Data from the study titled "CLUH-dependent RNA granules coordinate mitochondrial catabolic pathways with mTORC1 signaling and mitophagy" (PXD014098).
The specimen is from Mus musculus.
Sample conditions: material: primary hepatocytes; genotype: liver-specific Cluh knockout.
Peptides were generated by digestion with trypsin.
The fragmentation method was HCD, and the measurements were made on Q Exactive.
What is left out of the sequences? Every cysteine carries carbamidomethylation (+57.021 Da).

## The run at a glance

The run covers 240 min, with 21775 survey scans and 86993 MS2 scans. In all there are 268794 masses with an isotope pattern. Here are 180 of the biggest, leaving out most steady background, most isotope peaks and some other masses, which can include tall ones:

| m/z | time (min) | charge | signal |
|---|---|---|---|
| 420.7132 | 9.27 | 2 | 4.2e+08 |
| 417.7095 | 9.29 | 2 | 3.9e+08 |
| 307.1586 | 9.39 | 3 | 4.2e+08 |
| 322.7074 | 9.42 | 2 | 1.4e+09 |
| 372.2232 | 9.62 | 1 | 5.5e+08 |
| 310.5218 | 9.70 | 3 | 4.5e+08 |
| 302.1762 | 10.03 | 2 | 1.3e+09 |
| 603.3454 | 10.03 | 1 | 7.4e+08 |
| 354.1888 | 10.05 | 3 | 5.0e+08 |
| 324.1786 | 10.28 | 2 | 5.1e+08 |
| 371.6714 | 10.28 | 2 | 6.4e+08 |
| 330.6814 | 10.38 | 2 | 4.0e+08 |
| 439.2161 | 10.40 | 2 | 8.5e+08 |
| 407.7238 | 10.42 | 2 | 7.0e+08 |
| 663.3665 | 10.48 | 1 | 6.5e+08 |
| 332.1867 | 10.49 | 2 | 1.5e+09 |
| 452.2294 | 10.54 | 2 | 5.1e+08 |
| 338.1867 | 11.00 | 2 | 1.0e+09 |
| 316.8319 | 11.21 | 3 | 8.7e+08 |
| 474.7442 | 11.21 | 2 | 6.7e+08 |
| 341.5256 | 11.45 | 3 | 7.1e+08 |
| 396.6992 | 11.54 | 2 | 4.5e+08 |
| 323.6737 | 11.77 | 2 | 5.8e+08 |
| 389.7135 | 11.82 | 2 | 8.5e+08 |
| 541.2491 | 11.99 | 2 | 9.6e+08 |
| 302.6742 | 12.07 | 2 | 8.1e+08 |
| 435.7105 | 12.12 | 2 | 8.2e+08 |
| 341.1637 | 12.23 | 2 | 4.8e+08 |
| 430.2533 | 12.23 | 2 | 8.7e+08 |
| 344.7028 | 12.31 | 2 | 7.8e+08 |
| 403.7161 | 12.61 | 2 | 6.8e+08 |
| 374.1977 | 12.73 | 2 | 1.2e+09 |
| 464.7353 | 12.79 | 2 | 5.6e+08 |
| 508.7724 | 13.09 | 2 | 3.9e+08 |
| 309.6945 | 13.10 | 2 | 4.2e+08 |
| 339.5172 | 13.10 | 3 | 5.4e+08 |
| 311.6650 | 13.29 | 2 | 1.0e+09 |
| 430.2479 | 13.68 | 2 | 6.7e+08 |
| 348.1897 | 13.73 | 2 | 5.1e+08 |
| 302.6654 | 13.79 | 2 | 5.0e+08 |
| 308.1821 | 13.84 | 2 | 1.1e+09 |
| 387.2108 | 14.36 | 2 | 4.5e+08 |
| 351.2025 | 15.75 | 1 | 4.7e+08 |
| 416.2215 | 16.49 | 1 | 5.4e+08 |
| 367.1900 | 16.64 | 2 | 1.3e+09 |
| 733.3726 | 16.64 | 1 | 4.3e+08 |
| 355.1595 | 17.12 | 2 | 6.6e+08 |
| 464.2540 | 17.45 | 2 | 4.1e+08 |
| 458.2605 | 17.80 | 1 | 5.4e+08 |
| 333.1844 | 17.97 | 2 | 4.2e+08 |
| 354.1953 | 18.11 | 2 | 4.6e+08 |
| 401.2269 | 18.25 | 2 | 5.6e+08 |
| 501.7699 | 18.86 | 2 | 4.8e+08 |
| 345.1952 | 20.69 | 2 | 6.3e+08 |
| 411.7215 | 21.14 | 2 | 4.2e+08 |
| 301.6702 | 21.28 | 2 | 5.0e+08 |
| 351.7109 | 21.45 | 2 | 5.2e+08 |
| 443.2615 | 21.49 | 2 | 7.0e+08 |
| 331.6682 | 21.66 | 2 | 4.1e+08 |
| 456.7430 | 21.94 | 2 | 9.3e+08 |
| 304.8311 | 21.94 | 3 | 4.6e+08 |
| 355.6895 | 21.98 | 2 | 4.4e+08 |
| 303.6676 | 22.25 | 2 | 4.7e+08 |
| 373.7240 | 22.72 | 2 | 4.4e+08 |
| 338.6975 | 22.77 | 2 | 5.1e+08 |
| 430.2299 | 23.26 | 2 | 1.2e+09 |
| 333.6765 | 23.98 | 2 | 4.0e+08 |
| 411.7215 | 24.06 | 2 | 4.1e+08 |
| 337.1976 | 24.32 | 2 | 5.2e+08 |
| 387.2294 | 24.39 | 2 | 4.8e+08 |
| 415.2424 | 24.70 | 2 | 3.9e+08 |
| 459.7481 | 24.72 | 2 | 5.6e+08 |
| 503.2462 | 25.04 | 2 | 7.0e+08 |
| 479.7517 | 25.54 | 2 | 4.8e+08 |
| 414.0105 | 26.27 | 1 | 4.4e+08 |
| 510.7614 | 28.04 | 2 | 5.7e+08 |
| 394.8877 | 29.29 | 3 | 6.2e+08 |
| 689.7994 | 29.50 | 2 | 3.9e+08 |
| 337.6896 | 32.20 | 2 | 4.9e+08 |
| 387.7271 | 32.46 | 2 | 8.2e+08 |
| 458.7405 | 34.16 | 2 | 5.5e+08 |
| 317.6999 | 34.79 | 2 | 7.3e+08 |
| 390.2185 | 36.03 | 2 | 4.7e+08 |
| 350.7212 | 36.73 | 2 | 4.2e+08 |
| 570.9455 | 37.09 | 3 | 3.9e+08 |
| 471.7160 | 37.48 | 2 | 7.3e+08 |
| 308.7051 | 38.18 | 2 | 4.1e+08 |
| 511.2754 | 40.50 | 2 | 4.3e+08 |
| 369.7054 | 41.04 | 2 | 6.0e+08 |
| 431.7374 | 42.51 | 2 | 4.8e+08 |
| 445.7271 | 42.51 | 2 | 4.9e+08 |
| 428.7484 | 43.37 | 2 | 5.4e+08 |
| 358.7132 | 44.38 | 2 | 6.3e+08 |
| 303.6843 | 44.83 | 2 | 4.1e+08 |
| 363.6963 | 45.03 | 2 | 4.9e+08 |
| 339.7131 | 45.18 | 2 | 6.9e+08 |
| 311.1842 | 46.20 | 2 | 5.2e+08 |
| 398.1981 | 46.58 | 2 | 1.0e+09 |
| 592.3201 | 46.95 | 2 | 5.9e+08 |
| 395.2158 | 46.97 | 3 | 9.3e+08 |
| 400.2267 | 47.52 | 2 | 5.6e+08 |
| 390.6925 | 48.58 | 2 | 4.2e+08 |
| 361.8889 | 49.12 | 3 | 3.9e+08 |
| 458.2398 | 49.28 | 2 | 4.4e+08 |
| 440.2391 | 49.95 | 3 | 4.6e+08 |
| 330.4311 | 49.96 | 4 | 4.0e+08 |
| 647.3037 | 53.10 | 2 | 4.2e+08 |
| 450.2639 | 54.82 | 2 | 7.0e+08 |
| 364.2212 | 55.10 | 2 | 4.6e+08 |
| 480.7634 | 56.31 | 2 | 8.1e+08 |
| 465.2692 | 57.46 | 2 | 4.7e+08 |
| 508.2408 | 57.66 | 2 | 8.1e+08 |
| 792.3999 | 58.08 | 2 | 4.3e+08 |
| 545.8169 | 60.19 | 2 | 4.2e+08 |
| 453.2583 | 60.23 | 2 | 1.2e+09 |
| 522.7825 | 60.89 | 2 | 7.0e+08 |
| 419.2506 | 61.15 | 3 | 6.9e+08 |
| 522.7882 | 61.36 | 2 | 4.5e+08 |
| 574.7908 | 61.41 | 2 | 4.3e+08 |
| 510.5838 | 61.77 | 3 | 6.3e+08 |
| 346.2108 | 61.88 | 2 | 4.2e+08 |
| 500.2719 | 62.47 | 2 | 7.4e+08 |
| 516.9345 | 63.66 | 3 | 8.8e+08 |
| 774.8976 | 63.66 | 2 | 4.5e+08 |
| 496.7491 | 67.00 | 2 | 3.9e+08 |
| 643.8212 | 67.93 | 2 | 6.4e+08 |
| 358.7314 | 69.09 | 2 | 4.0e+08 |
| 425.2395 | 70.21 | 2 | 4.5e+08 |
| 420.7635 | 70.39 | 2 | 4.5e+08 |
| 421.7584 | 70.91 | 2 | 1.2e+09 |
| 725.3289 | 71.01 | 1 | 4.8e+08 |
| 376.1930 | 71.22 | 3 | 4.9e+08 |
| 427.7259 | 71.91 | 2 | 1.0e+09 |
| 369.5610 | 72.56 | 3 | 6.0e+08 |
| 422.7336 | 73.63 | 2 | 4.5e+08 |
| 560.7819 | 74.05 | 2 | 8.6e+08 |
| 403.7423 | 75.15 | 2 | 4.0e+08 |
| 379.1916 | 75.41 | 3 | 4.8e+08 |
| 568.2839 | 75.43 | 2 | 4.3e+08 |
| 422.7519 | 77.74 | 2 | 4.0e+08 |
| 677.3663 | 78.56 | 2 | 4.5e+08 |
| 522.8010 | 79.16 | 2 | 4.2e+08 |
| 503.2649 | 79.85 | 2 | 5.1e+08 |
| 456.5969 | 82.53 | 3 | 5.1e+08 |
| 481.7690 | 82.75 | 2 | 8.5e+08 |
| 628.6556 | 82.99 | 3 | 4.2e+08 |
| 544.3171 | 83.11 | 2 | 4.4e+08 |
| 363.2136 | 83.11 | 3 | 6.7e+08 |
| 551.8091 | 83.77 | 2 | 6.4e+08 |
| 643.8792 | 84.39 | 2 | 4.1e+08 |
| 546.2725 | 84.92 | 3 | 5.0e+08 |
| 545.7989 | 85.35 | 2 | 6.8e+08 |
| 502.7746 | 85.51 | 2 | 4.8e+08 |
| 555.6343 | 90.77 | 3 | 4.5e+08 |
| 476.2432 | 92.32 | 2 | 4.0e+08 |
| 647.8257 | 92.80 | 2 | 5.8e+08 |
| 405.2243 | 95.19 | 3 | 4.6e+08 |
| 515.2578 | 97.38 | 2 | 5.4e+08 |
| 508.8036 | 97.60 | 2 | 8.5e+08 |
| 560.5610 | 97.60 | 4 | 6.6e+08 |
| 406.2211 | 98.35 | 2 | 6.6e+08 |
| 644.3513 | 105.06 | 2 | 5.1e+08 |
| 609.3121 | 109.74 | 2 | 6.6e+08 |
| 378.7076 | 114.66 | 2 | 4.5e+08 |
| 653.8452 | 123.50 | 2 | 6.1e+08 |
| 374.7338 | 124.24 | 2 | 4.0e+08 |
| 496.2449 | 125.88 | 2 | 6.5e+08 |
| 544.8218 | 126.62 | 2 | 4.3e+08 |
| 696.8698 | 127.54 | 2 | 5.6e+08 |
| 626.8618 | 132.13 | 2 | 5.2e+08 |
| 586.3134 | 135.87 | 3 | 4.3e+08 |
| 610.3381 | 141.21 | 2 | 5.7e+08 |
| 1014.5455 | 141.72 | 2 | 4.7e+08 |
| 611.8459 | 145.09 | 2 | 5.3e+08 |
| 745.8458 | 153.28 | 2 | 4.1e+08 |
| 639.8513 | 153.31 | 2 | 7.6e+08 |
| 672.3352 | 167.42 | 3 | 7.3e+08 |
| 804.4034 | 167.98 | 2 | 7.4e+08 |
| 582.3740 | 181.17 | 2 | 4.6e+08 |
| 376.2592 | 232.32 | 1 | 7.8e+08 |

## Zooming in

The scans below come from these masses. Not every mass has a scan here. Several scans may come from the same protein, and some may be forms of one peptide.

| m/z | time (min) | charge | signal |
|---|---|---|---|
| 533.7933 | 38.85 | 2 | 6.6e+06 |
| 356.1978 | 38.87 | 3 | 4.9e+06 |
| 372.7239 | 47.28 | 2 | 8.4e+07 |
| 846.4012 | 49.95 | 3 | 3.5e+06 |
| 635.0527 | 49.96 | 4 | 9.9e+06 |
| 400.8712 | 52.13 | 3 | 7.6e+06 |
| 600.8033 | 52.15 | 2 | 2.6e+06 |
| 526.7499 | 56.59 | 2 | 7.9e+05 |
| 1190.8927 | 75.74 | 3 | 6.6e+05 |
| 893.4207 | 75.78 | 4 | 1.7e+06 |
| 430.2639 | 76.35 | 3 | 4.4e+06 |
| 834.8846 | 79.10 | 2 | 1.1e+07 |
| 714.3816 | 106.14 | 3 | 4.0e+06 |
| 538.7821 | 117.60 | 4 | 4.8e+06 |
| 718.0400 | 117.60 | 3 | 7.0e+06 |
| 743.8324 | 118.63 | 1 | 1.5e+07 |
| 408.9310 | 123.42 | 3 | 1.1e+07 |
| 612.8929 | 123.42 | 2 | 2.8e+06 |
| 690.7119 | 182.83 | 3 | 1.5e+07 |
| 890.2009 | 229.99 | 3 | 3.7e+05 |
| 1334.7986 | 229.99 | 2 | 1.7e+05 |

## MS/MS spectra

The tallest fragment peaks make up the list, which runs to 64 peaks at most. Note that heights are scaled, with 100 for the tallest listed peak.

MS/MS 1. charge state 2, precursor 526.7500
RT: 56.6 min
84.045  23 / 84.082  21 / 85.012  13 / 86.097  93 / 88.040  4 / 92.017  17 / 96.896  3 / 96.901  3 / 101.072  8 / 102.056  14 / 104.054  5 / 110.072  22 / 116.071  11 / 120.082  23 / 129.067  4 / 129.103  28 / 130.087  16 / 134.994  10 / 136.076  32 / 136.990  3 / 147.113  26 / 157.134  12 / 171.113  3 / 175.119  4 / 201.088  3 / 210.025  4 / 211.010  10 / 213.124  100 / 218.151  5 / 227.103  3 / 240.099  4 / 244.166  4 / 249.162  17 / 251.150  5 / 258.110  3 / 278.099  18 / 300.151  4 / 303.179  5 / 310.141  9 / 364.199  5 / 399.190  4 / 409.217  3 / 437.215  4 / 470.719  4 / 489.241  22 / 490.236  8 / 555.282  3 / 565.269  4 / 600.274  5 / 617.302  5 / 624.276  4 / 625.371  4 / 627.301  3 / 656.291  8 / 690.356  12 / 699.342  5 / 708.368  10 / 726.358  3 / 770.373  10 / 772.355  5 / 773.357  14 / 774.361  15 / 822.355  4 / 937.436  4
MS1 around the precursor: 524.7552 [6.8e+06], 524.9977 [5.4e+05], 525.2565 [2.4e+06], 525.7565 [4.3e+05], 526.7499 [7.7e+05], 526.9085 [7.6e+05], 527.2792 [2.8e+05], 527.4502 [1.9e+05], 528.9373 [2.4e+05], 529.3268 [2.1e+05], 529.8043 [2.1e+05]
Fragment assignments: y(2) (213.12), Imm-E-H2O (84.05), Imm-E (102.06), y(1) (116.07), b(6) (656.29), a(1) (101.07), b(9) (937.44), b(2)-H2O (240.10), b(2) (258.11)
Peptide: QEPETAPSPP (very strong, 99%)

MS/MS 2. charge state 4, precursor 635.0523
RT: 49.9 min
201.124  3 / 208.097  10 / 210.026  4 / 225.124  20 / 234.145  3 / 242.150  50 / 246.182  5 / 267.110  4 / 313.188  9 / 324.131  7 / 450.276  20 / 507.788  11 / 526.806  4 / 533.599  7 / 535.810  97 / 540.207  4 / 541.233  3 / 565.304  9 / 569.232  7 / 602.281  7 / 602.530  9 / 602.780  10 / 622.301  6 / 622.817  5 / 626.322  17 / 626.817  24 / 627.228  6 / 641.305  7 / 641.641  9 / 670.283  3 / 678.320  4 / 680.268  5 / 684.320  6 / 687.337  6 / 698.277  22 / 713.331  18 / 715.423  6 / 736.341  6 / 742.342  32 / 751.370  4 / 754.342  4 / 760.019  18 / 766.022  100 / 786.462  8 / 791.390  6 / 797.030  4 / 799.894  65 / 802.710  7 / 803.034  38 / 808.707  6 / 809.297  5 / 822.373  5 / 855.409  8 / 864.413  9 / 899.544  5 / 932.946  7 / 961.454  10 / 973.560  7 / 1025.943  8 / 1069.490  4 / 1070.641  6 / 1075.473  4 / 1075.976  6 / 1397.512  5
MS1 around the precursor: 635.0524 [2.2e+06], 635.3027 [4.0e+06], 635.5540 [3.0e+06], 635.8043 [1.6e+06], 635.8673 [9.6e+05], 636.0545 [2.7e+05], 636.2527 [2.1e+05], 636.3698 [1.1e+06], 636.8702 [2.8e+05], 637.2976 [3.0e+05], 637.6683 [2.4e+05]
Fragment assignments: y(21)+++ (766.02), y(14)++ (799.89), b(2) (242.15), y(20)+++ (742.34), y(8)++ (450.28), b(2)-NH3 (225.12), y(19)+++ (713.33), y(9)++ (507.79), y(17)++ (961.45), y(17)+++ isotope (641.64), y(10)++ (565.30), y(15)++ (864.41), b(3) (313.19), y(7) (786.46), y(15)-H2O++ (855.41), y(16)++ (932.95), y(14)+++ (533.60), y(17)+++ (641.31), int EGH (324.13), y(16)+++ (622.30), y(12)++ (687.34), y(18)+++ (684.32), y(6) (715.42), y(22)+++ (808.71), y(2) (246.18), y(11)++ (622.82), y(8) (899.54), y(19)++ (1069.49), int HE (267.11), y(13)++ (751.37)
Peptide: LQASSEGHEPQEDDDLAQRGQVK (very strong, 99%)

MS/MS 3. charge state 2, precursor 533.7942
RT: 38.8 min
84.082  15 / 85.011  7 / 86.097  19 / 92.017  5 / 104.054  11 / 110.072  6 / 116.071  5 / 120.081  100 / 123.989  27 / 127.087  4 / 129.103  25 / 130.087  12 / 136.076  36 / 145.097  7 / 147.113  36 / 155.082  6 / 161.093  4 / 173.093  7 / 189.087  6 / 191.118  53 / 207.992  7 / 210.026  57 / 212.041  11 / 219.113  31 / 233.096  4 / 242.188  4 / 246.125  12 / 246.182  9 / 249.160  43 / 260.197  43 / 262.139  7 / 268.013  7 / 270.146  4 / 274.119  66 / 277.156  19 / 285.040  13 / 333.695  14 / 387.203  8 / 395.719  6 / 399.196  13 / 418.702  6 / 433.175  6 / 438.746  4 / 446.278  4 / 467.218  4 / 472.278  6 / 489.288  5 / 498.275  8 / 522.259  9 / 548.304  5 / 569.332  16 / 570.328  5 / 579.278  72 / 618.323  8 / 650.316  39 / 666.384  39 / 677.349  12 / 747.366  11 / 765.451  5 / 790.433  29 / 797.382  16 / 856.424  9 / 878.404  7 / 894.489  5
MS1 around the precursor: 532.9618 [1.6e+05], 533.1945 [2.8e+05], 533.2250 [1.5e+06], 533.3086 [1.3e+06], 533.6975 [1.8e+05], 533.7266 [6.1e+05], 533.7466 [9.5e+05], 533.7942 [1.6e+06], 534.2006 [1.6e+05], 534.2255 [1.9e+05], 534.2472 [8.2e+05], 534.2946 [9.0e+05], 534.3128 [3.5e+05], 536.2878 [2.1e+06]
Fragment assignments: a(2) (249.16), y(1) (147.11), Imm-Y (136.08), y(7) (790.43), y(1)-H2O (129.10), b(2) (277.16), Imm-L/I (86.10), Imm-K-NH3 (84.08), y(1)-NH3 (130.09), y(6) (677.35), y(7)-NH3++ (387.20), y(2) (262.14), y(7)++ (395.72), y(5) (548.30)
Peptide: YLLESKADK (very strong, 99%)

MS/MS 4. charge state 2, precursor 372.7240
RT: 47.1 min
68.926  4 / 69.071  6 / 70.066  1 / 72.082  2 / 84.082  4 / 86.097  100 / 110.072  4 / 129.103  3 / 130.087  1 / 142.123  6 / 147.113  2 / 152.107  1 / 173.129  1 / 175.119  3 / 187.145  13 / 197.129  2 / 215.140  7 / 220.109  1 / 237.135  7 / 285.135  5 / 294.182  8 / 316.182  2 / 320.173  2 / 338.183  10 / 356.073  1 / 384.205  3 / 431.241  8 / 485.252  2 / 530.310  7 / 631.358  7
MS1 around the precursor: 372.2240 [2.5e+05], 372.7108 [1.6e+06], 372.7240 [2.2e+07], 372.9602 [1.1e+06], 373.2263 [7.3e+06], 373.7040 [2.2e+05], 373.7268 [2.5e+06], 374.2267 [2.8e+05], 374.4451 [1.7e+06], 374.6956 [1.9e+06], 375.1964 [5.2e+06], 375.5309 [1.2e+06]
Fragment assignments: no ion series assigned
Peptide: none found

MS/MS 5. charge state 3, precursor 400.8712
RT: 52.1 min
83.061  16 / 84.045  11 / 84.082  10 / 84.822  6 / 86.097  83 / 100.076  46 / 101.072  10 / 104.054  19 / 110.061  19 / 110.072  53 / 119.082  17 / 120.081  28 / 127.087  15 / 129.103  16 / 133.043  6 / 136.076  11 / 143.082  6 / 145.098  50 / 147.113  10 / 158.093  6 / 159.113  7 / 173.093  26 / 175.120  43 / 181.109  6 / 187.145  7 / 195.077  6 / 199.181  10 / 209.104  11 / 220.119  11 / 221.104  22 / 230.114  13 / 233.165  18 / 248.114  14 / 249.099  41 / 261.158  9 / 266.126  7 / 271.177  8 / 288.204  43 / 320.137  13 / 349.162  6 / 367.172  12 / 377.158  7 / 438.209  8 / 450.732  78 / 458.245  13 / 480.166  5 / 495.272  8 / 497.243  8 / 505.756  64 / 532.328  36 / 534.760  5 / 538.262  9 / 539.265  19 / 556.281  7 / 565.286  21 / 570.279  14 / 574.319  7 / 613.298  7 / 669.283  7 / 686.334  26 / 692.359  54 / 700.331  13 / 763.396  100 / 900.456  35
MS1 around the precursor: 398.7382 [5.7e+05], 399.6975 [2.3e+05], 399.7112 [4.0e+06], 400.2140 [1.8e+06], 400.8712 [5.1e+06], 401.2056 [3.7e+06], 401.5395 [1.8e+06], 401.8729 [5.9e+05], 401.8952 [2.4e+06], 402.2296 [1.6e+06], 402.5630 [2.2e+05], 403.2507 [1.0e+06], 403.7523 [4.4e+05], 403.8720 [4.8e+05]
Fragment assignments: y(6) (763.40), Imm-L/I (86.10), y(7)++ (450.73), y(5) (692.36), Imm-H (110.07), a(2) (145.10), y(1) (175.12), y(2) (288.20), y(4) (532.33), y(7) (900.46), b(2) (173.09), y(9)++ (565.29), Imm-M (104.05), int TQ (230.11), int TQH (367.17), int HA (209.10), Imm-Q-NH3 (84.05), Imm-Q (101.07), y(2)-NH3 (271.18), b(4) (438.21), b(6) (669.28), y(9)-H2O++ (556.28), int QH (266.13), int HA-CO (181.11), int TQH-H2O (349.16), Imm-C(cam) (133.04), y(1)-NH3 (158.09)
Peptide: ATQHACMLLR (very strong, 99%)

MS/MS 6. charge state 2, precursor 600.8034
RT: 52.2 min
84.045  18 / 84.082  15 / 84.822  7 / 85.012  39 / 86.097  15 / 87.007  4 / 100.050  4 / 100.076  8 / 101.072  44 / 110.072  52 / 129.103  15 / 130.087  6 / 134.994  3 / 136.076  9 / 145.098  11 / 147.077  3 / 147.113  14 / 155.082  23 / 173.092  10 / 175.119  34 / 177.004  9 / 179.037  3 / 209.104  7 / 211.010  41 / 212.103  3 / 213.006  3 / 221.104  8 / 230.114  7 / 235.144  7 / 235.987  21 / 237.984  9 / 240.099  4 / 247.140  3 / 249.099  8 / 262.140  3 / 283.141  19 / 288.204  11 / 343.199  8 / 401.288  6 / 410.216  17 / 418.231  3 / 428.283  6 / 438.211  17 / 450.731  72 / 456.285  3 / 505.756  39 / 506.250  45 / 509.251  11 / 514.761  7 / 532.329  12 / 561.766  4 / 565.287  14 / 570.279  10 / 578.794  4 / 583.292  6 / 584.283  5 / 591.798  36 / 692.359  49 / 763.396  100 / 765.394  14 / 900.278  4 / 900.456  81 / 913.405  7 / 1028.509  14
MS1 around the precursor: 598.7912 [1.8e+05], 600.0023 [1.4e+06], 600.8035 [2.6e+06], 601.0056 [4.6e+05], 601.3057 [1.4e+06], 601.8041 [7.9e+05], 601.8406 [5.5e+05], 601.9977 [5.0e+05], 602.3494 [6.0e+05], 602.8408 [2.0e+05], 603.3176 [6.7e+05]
The same neutral mass as scan 5, at another charge and at about the same time. Recurring here: that scan's y(1), y(2), y(4), y(5), y(6), y(7), y(7)++ and y(9)++.
Fragment assignments: y(6) (763.40), y(7) (900.46), y(7)++ (450.73), Imm-H (110.07), y(5) (692.36), y(8)-NH3++ (506.25), Imm-Q (101.07), parent-H2O++ (591.80), y(1) (175.12), b(2)-H2O (155.08), b(3)-H2O (283.14), Imm-Q-NH3 (84.05), b(4) (438.21), a(4) (410.22), Imm-L/I (86.10), y(8) (1028.51), y(9)++ (565.29), y(4) (532.33), b(5) (509.25), a(2) (145.10), y(2) (288.20), b(2) (173.09), int HA (209.10), int TQ (230.11), b(8) (913.41), y(8)++ (514.76), y(3) (401.29), int TQ-H2O (212.10)
Peptide: ATQHACMLLR (very strong, 99%)

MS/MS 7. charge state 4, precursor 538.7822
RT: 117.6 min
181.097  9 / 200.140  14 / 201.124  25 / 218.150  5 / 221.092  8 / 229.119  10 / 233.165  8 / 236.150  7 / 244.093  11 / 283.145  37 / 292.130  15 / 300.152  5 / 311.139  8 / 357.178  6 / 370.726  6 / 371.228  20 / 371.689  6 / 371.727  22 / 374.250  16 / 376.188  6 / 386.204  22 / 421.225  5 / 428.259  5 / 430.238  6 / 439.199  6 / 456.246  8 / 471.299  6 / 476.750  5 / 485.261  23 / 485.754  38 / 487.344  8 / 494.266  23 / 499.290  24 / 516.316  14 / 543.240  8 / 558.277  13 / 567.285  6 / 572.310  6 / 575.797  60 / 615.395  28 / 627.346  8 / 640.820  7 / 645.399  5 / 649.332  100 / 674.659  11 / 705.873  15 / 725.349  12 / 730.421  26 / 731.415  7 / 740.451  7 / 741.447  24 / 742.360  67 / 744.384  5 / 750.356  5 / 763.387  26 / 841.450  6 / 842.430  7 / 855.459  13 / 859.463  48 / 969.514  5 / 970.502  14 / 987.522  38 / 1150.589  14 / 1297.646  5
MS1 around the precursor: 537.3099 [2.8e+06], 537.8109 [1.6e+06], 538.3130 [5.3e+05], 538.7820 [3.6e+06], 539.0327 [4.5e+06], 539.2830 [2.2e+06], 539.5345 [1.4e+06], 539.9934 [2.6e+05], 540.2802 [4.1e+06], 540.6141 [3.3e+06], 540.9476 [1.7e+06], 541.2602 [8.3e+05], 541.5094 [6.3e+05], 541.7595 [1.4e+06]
Fragment assignments: y(10)++ (649.33), y(9)++ (575.80), y(7) (859.46), y(8)-NH3++ (485.75), y(8) (987.52), int FY-CO (283.15), y(5) (615.40), y(12)++ (763.39), y(6) (730.42), y(2)-NH3 (201.12), b(5) (499.29), y(8)++ (494.27), y(8)-H2O++ (485.26), b(4) (386.20), y(3) (374.25), y(11)++ (705.87), int YQ (292.13), y(8)-NH3 (970.50), y(9) (1150.59), b(2) (200.14), b(8) (855.46), b(7)-NH3 (725.35), int QD (244.09), int DI (229.12), int FY (311.14), b(6) (627.35), y(10)-NH3++ (640.82), y(7)-NH3 (842.43), int DIQ (357.18), b(7)++ (371.69), y(7)-H2O (841.45), int DIF (376.19), y(9)-NH3++ (567.29), y(7)++ (430.24), int FYQ (439.20), y(2) (218.15), y(10) (1297.65), y(7)-H2O++ (421.23), y(8)-H2O (969.51)
Peptide: AKADIQDIFYQEDQIRAK (very strong, 99%)

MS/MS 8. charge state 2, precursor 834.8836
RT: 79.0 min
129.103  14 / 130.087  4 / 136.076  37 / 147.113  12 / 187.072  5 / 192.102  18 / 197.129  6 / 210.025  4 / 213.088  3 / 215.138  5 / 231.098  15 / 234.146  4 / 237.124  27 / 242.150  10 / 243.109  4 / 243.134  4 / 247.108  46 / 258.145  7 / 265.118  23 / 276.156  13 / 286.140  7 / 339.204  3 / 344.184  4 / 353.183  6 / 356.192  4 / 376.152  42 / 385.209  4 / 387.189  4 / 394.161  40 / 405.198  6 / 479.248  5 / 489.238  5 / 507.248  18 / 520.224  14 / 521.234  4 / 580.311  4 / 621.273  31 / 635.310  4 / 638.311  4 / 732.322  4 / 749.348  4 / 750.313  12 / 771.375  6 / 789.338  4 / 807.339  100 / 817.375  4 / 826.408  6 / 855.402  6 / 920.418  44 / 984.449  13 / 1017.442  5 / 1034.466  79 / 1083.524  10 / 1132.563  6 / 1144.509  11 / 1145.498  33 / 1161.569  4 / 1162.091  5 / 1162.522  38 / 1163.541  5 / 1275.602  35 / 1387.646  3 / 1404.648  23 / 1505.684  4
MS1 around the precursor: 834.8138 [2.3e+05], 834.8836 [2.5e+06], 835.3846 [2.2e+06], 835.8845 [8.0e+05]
Fragment assignments: y(7) (807.34), y(9) (1034.47), b(2)-H2O (247.11), y(8) (920.42), b(3)-H2O (376.15), b(3) (394.16), y(10) (1162.52), Imm-Y (136.08), y(11) (1275.60), y(10)-NH3 (1145.50), y(5) (621.27), a(2) (237.12), b(2) (265.12), y(12) (1404.65), b(4) (507.25), int TE (231.10), y(4) (520.22), y(1)-H2O (129.10), y(2) (276.16), y(6) (750.31), y(1) (147.11), y(10)-H2O (1144.51), int LQ (242.15), y(2)-H2O (258.15), y(3) (405.20), b(4)-H2O (489.24), int GE (187.07), y(9)-NH3 (1017.44), int EL-CO (215.14), a(4) (479.25), int TEL (344.18), y(13) (1505.68), b(6) (749.35), int LQN (356.19), b(6)-NH3 (732.32), int QN (243.11), int EL (243.13), y(3)-H2O (387.19), y(7)-H2O (789.34), b(5) (635.31), y(1)-NH3 (130.09), y(11)++ (638.31), int TE-H2O (213.09)
Peptide: YTELQNLGETDEEK (very strong, 99%)

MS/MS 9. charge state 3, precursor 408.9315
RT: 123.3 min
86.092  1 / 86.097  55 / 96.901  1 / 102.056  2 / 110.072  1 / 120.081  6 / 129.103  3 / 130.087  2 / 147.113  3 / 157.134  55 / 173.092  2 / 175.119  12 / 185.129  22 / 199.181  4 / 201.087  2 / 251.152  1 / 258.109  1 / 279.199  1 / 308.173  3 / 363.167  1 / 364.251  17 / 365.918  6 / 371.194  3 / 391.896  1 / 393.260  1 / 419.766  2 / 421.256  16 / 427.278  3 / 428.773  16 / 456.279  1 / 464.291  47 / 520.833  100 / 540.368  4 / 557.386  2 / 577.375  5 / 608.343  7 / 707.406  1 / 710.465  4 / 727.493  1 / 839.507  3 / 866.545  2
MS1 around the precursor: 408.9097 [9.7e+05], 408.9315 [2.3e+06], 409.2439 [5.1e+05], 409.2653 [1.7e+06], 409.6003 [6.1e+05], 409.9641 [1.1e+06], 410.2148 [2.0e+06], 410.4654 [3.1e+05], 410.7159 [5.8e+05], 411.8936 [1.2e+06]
Fragment assignments: y(9)++ (520.83), Imm-L/I (86.10), a(2) (157.13), y(8)++ (464.29), b(2) (185.13), y(6)++ (364.25), y(7)++ (428.77), y(1) (175.12), y(10)++ (577.38), y(6)-NH3 (710.47), y(4)-NH3 (540.37), y(3)-NH3 (427.28), y(7)-NH3 (839.51), int LAEG (371.19), int AE-CO (173.09), y(7)-H2O++ (419.77), y(4) (557.39), int AE (201.09), Imm-E (102.06), int AEG (258.11), y(6) (727.49), y(4)++ (279.20)
Peptide: ALLAEGIILRR (very strong, 99%)
Apparently also in the isolation window: HLGLPVFNTVK (3+), giving y(1) (147.11), b(2) (251.15), b(3) (308.17), b(4) (421.26), y(5) (608.34), y(6) (707.41)

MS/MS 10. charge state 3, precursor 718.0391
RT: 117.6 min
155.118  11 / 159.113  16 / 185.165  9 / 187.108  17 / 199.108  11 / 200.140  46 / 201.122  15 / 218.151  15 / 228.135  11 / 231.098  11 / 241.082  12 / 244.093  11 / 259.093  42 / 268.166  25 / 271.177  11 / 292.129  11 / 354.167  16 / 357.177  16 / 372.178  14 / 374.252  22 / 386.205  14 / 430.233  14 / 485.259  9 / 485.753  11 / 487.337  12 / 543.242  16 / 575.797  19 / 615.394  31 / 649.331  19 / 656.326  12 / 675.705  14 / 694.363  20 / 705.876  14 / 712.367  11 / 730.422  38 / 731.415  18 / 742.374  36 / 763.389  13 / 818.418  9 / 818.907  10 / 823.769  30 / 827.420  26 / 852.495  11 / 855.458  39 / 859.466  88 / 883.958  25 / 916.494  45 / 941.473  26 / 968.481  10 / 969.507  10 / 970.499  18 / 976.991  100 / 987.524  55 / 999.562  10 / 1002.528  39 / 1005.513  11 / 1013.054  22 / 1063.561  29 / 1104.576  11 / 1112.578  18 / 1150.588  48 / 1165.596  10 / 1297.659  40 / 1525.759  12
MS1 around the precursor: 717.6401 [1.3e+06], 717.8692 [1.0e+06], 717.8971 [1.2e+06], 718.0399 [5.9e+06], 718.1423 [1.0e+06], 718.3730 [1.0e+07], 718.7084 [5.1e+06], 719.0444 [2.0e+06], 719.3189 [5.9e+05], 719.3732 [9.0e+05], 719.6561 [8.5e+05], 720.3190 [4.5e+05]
The same neutral mass as scan 7, in a different charge state and at about the same time. Shared peaks include scan 7's y(7)++, y(8), y(9), y(9)++, y(10), y(10)++, y(11)++ and y(12)++.
Fragment assignments: y(16)++ (976.99), y(7) (859.47), y(8) (987.52), y(9) (1150.59), b(2) (200.14), y(10) (1297.66), b(8) (855.46), b(9) (1002.53), y(6) (730.42), b(7) (742.37), y(5) (615.39), y(15)++ (941.47), y(13)++ (827.42), y(14)++ (883.96), y(3) (374.25), y(17)+++ (694.36), y(10)++ (649.33), y(9)++ (575.80), y(8)-NH3 (970.50), int DIQ (357.18), y(2)-NH3 (201.12), y(2) (218.15), y(7)++ (430.23), y(11)++ (705.88), b(4) (386.21), y(12)++ (763.39), y(4) (487.34), y(12) (1525.76), b(3) (271.18), y(8)-NH3++ (485.75), int QD (244.09), parent-NH3+++ (712.37), int YQ (292.13), y(8)-H2O (969.51), y(16)-NH3++ (968.48), y(13)-NH3++ (818.91), b(10) (1165.60), y(8)-H2O++ (485.26), y(13)-H2O++ (818.42)
Peptide: AKADIQDIFYQEDQIRAK (very strong, 99%)

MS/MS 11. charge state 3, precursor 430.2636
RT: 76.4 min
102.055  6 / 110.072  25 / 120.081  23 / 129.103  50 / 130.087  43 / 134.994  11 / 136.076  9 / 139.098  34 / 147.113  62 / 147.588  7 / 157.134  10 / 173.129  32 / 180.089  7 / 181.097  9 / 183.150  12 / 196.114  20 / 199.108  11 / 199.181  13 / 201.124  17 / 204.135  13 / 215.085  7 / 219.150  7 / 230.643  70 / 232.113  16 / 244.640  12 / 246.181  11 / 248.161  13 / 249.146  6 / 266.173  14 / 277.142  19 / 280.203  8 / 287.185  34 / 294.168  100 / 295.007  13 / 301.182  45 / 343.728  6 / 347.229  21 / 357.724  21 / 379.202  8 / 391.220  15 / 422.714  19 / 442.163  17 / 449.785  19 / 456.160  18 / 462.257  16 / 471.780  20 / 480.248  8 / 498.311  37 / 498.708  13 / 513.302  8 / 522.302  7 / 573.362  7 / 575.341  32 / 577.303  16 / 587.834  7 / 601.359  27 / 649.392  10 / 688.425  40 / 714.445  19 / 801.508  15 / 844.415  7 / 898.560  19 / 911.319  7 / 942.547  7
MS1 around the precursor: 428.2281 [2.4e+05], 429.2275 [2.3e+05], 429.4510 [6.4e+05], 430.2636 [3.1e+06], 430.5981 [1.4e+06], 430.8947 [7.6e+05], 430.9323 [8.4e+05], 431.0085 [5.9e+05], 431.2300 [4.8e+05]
Fragment assignments: b(2) (294.17), y(1) (147.11), y(1)-H2O (129.10), b(5)++ (301.18), y(1)-NH3 (130.09), y(6) (688.43), y(9)++ (498.31), int TV-CO (173.13), y(5) (575.34), b(5) (601.36), Imm-H (110.07), y(3) (347.23), b(6)++ (357.72), b(3)++ (196.11), b(8)++ (471.78), y(8) (898.56), y(8)++ (449.79), b(2)-NH3 (277.14), b(6) (714.45), int TV (201.12), y(4) (462.26), y(7) (801.51), b(3) (391.22), a(2) (266.17), b(4)++ (244.64), y(2) (246.18), int PPLLLD (649.39), b(9)-H2O++ (513.30), b(2)++ (147.59), a(5) (573.36), b(9)++ (522.30), b(8) (942.55)
Peptide: RHPPLLLDTVK (very strong, 99%)

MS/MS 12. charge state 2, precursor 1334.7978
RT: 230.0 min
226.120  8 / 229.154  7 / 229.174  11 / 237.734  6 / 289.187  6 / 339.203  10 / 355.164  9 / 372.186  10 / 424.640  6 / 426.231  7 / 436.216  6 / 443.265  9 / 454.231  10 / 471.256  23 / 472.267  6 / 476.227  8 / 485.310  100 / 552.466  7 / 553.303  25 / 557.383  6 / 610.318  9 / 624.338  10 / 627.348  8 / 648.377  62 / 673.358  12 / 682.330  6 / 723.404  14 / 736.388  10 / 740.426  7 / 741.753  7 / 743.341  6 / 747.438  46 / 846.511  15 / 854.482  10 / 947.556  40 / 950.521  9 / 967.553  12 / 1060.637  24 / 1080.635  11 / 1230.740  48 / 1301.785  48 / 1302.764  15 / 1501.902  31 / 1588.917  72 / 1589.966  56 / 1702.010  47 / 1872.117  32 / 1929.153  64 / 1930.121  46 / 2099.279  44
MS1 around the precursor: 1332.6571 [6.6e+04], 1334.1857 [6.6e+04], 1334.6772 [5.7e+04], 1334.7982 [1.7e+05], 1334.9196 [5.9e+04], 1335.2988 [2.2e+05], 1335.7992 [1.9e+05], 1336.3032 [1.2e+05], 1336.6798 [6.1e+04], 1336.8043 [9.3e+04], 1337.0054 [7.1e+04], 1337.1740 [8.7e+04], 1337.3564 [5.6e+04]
Fragment assignments: y(4) (485.31), y(15) (1588.92), y(19) (1929.15), y(5) (648.38), y(11) (1230.74), y(12) (1301.79), y(16) (1702.01), y(6) (747.44), y(21) (2099.28), y(8) (947.56), y(18) (1872.12), y(14) (1501.90), b(6)-NH3 (553.30), y(9) (1060.64), b(5) (471.26), y(7) (846.51), b(8)-NH3 (723.40), b(11) (967.55), b(12) (1080.64), b(4) (372.19), b(10) (854.48), b(5)-NH3 (454.23), int PQL (339.20), b(7)-NH3 (610.32), b(11)-NH3 (950.52), b(4)-NH3 (355.16), int PQ (226.12), b(7) (627.35), b(8) (740.43)
Peptide: SNLGVVGLGGLISSLAGLLTVVYPQLK (strong, 90%)

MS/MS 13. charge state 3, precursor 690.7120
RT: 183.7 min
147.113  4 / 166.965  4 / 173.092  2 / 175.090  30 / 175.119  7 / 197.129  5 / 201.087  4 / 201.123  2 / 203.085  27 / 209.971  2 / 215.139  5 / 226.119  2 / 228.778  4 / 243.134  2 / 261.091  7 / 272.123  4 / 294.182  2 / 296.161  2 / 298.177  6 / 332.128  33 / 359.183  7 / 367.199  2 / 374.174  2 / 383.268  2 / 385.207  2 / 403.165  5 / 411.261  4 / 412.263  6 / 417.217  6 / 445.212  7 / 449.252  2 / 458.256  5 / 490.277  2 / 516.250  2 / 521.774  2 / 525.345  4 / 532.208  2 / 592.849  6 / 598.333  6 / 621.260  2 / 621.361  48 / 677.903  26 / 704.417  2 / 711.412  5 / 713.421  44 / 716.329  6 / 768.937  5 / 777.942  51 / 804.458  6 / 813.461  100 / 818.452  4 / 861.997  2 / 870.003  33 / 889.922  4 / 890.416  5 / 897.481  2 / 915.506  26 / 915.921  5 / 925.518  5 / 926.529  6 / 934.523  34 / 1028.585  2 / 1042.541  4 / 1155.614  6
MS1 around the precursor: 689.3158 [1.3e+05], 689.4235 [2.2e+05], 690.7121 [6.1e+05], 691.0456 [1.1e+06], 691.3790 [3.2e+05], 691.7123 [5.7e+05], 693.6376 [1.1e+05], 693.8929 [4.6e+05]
Fragment assignments: no ion series assigned
Peptide: unidentified

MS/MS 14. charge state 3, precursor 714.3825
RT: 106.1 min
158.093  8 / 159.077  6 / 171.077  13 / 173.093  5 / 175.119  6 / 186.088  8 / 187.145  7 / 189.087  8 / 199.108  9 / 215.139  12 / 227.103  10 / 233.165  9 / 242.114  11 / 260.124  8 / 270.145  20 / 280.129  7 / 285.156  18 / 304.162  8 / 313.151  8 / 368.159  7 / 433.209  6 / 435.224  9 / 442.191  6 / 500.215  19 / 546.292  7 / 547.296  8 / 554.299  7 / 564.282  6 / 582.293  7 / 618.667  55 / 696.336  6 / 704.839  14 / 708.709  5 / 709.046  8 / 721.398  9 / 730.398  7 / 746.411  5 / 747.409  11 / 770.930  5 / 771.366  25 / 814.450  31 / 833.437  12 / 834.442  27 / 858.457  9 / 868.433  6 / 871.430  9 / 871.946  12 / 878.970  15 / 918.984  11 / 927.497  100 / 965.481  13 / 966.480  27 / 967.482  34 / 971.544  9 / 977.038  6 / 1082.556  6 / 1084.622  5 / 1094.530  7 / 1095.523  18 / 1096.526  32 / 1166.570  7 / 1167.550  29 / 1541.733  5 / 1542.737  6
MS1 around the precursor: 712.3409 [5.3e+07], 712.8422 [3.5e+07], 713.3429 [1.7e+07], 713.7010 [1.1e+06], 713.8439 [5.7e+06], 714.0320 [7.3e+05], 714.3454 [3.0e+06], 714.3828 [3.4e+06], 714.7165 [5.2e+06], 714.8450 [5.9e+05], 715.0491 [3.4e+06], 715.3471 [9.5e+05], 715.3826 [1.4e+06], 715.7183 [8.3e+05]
Fragment assignments: y(16)++ (927.50), y(16)+++ (618.67), y(14)++ (814.45), b(3)-H2O (270.15), y(15)++ (878.97), b(2)-H2O (171.08), y(16)-NH3++ (918.98), y(12)++ (721.40), y(8) (971.54), y(7) (858.46), b(2) (189.09), parent-NH3+++ isotope (709.05), y(6) (730.40), y(17)++ (977.04), parent-NH3+++ (708.71), y(9) (1084.62), y(13)++ (770.93)
Peptide: STVPESVTQQILQQNQGRK (very strong, 99%)

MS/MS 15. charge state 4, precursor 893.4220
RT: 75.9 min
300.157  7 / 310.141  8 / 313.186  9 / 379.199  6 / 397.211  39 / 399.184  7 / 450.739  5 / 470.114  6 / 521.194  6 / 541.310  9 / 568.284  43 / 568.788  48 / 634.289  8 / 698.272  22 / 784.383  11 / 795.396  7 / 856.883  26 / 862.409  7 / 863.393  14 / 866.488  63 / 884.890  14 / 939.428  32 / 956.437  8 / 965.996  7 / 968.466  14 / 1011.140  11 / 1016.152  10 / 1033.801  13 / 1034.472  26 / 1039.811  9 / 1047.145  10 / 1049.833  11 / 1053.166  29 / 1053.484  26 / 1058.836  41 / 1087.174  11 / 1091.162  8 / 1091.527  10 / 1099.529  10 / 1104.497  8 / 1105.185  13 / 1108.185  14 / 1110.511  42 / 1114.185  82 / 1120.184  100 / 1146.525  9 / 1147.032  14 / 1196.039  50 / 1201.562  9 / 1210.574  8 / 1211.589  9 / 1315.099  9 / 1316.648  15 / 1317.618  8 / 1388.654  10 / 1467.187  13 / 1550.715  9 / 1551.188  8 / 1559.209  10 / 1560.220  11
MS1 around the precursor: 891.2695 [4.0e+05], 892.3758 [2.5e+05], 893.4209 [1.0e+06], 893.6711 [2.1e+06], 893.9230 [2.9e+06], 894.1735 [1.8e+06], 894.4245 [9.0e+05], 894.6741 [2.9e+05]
Compared with scan 2, this peptide measures about 1033.48 Da heavier. Shared peaks include that scan's b(3). Shifted by that mass, divided by the ion's charge: scan 2's y(14)++ to 1316.65 (y(24)++ here), y(21)+++ to 1110.51 (y(31)+++ here).
Fragment assignments: b(31)+++ (1120.18), b(22)++ (1196.04), y(31)+++ (1110.51), b(29)+++ (1058.84), y(4) (397.21), b(9) (939.43), y(10)-H2O (1034.47), y(24)++ (1316.65), b(21)++ isotope (1147.03), b(25)++ (1388.65), b(21)++ (1146.53), b(24)-H2O++ (1315.10), b(3) (313.19), b(30)+++ (1091.16), y(8) (795.40), y(3) (300.16), y(4)-H2O (379.20)
Peptide: LQASSEGHEPQEDDDLAQRGQVKQEPETAPSPP (strong, 90%)

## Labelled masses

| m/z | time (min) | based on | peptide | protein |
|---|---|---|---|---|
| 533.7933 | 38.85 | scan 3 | YLLESKADK | Pex11a |
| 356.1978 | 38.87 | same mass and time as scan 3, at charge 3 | YLLESKADK | Pex11a |
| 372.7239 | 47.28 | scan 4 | unknown | - |
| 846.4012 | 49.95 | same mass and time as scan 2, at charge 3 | LQASSEGHEPQEDDDLAQRGQVK | Mrps23 |
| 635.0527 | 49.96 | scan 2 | LQASSEGHEPQEDDDLAQRGQVK | Mrps23 |
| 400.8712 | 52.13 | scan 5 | ATQHACMLLR | Pex11a |
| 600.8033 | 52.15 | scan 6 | ATQHACMLLR | Pex11a |
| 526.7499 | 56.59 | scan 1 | QEPETAPSPP | Mrps23 |
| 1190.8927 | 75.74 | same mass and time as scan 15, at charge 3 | LQASSEGHEPQEDDDLAQRGQVKQEPETAPSPP | Mrps23 |
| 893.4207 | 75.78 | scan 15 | LQASSEGHEPQEDDDLAQRGQVKQEPETAPSPP | Mrps23 |
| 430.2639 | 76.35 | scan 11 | RHPPLLLDTVK | Pex11a |
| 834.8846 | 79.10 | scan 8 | YTELQNLGETDEEK | Mrps23 |
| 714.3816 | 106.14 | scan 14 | STVPESVTQQILQQNQGRK | Rps19bp1 |
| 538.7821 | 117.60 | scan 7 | AKADIQDIFYQEDQIRAK | Mrps23 |
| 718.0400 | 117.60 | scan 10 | AKADIQDIFYQEDQIRAK | Mrps23 |
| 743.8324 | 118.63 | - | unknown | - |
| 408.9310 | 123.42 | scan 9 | ALLAEGIILRR | Mrps23 |
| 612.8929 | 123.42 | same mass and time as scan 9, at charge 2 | ALLAEGIILRR | Mrps23 |
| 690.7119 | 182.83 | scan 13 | unknown | - |
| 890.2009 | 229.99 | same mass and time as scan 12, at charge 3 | SNLGVVGLGGLISSLAGLLTVVYPQLK | Pex11a |
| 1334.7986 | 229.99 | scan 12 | SNLGVVGLGGLISSLAGLLTVVYPQLK | Pex11a |

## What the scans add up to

- Scans 1, 2, 7, 8, 9, 10 and 15: 6 peptides of Small ribosomal subunit protein mS23 (Mrps23, Q8VE22). These scans cover residues 56-73, 103-116, 124-134 and 145-177 of its 177 residues.
- Scans 3, 5, 6, 11 and 12: 4 peptides of Peroxisomal membrane protein 11A (Pex11a, Q9Z211). These scans cover residues 20-38, 189-199 and 216-242 of its 246 residues.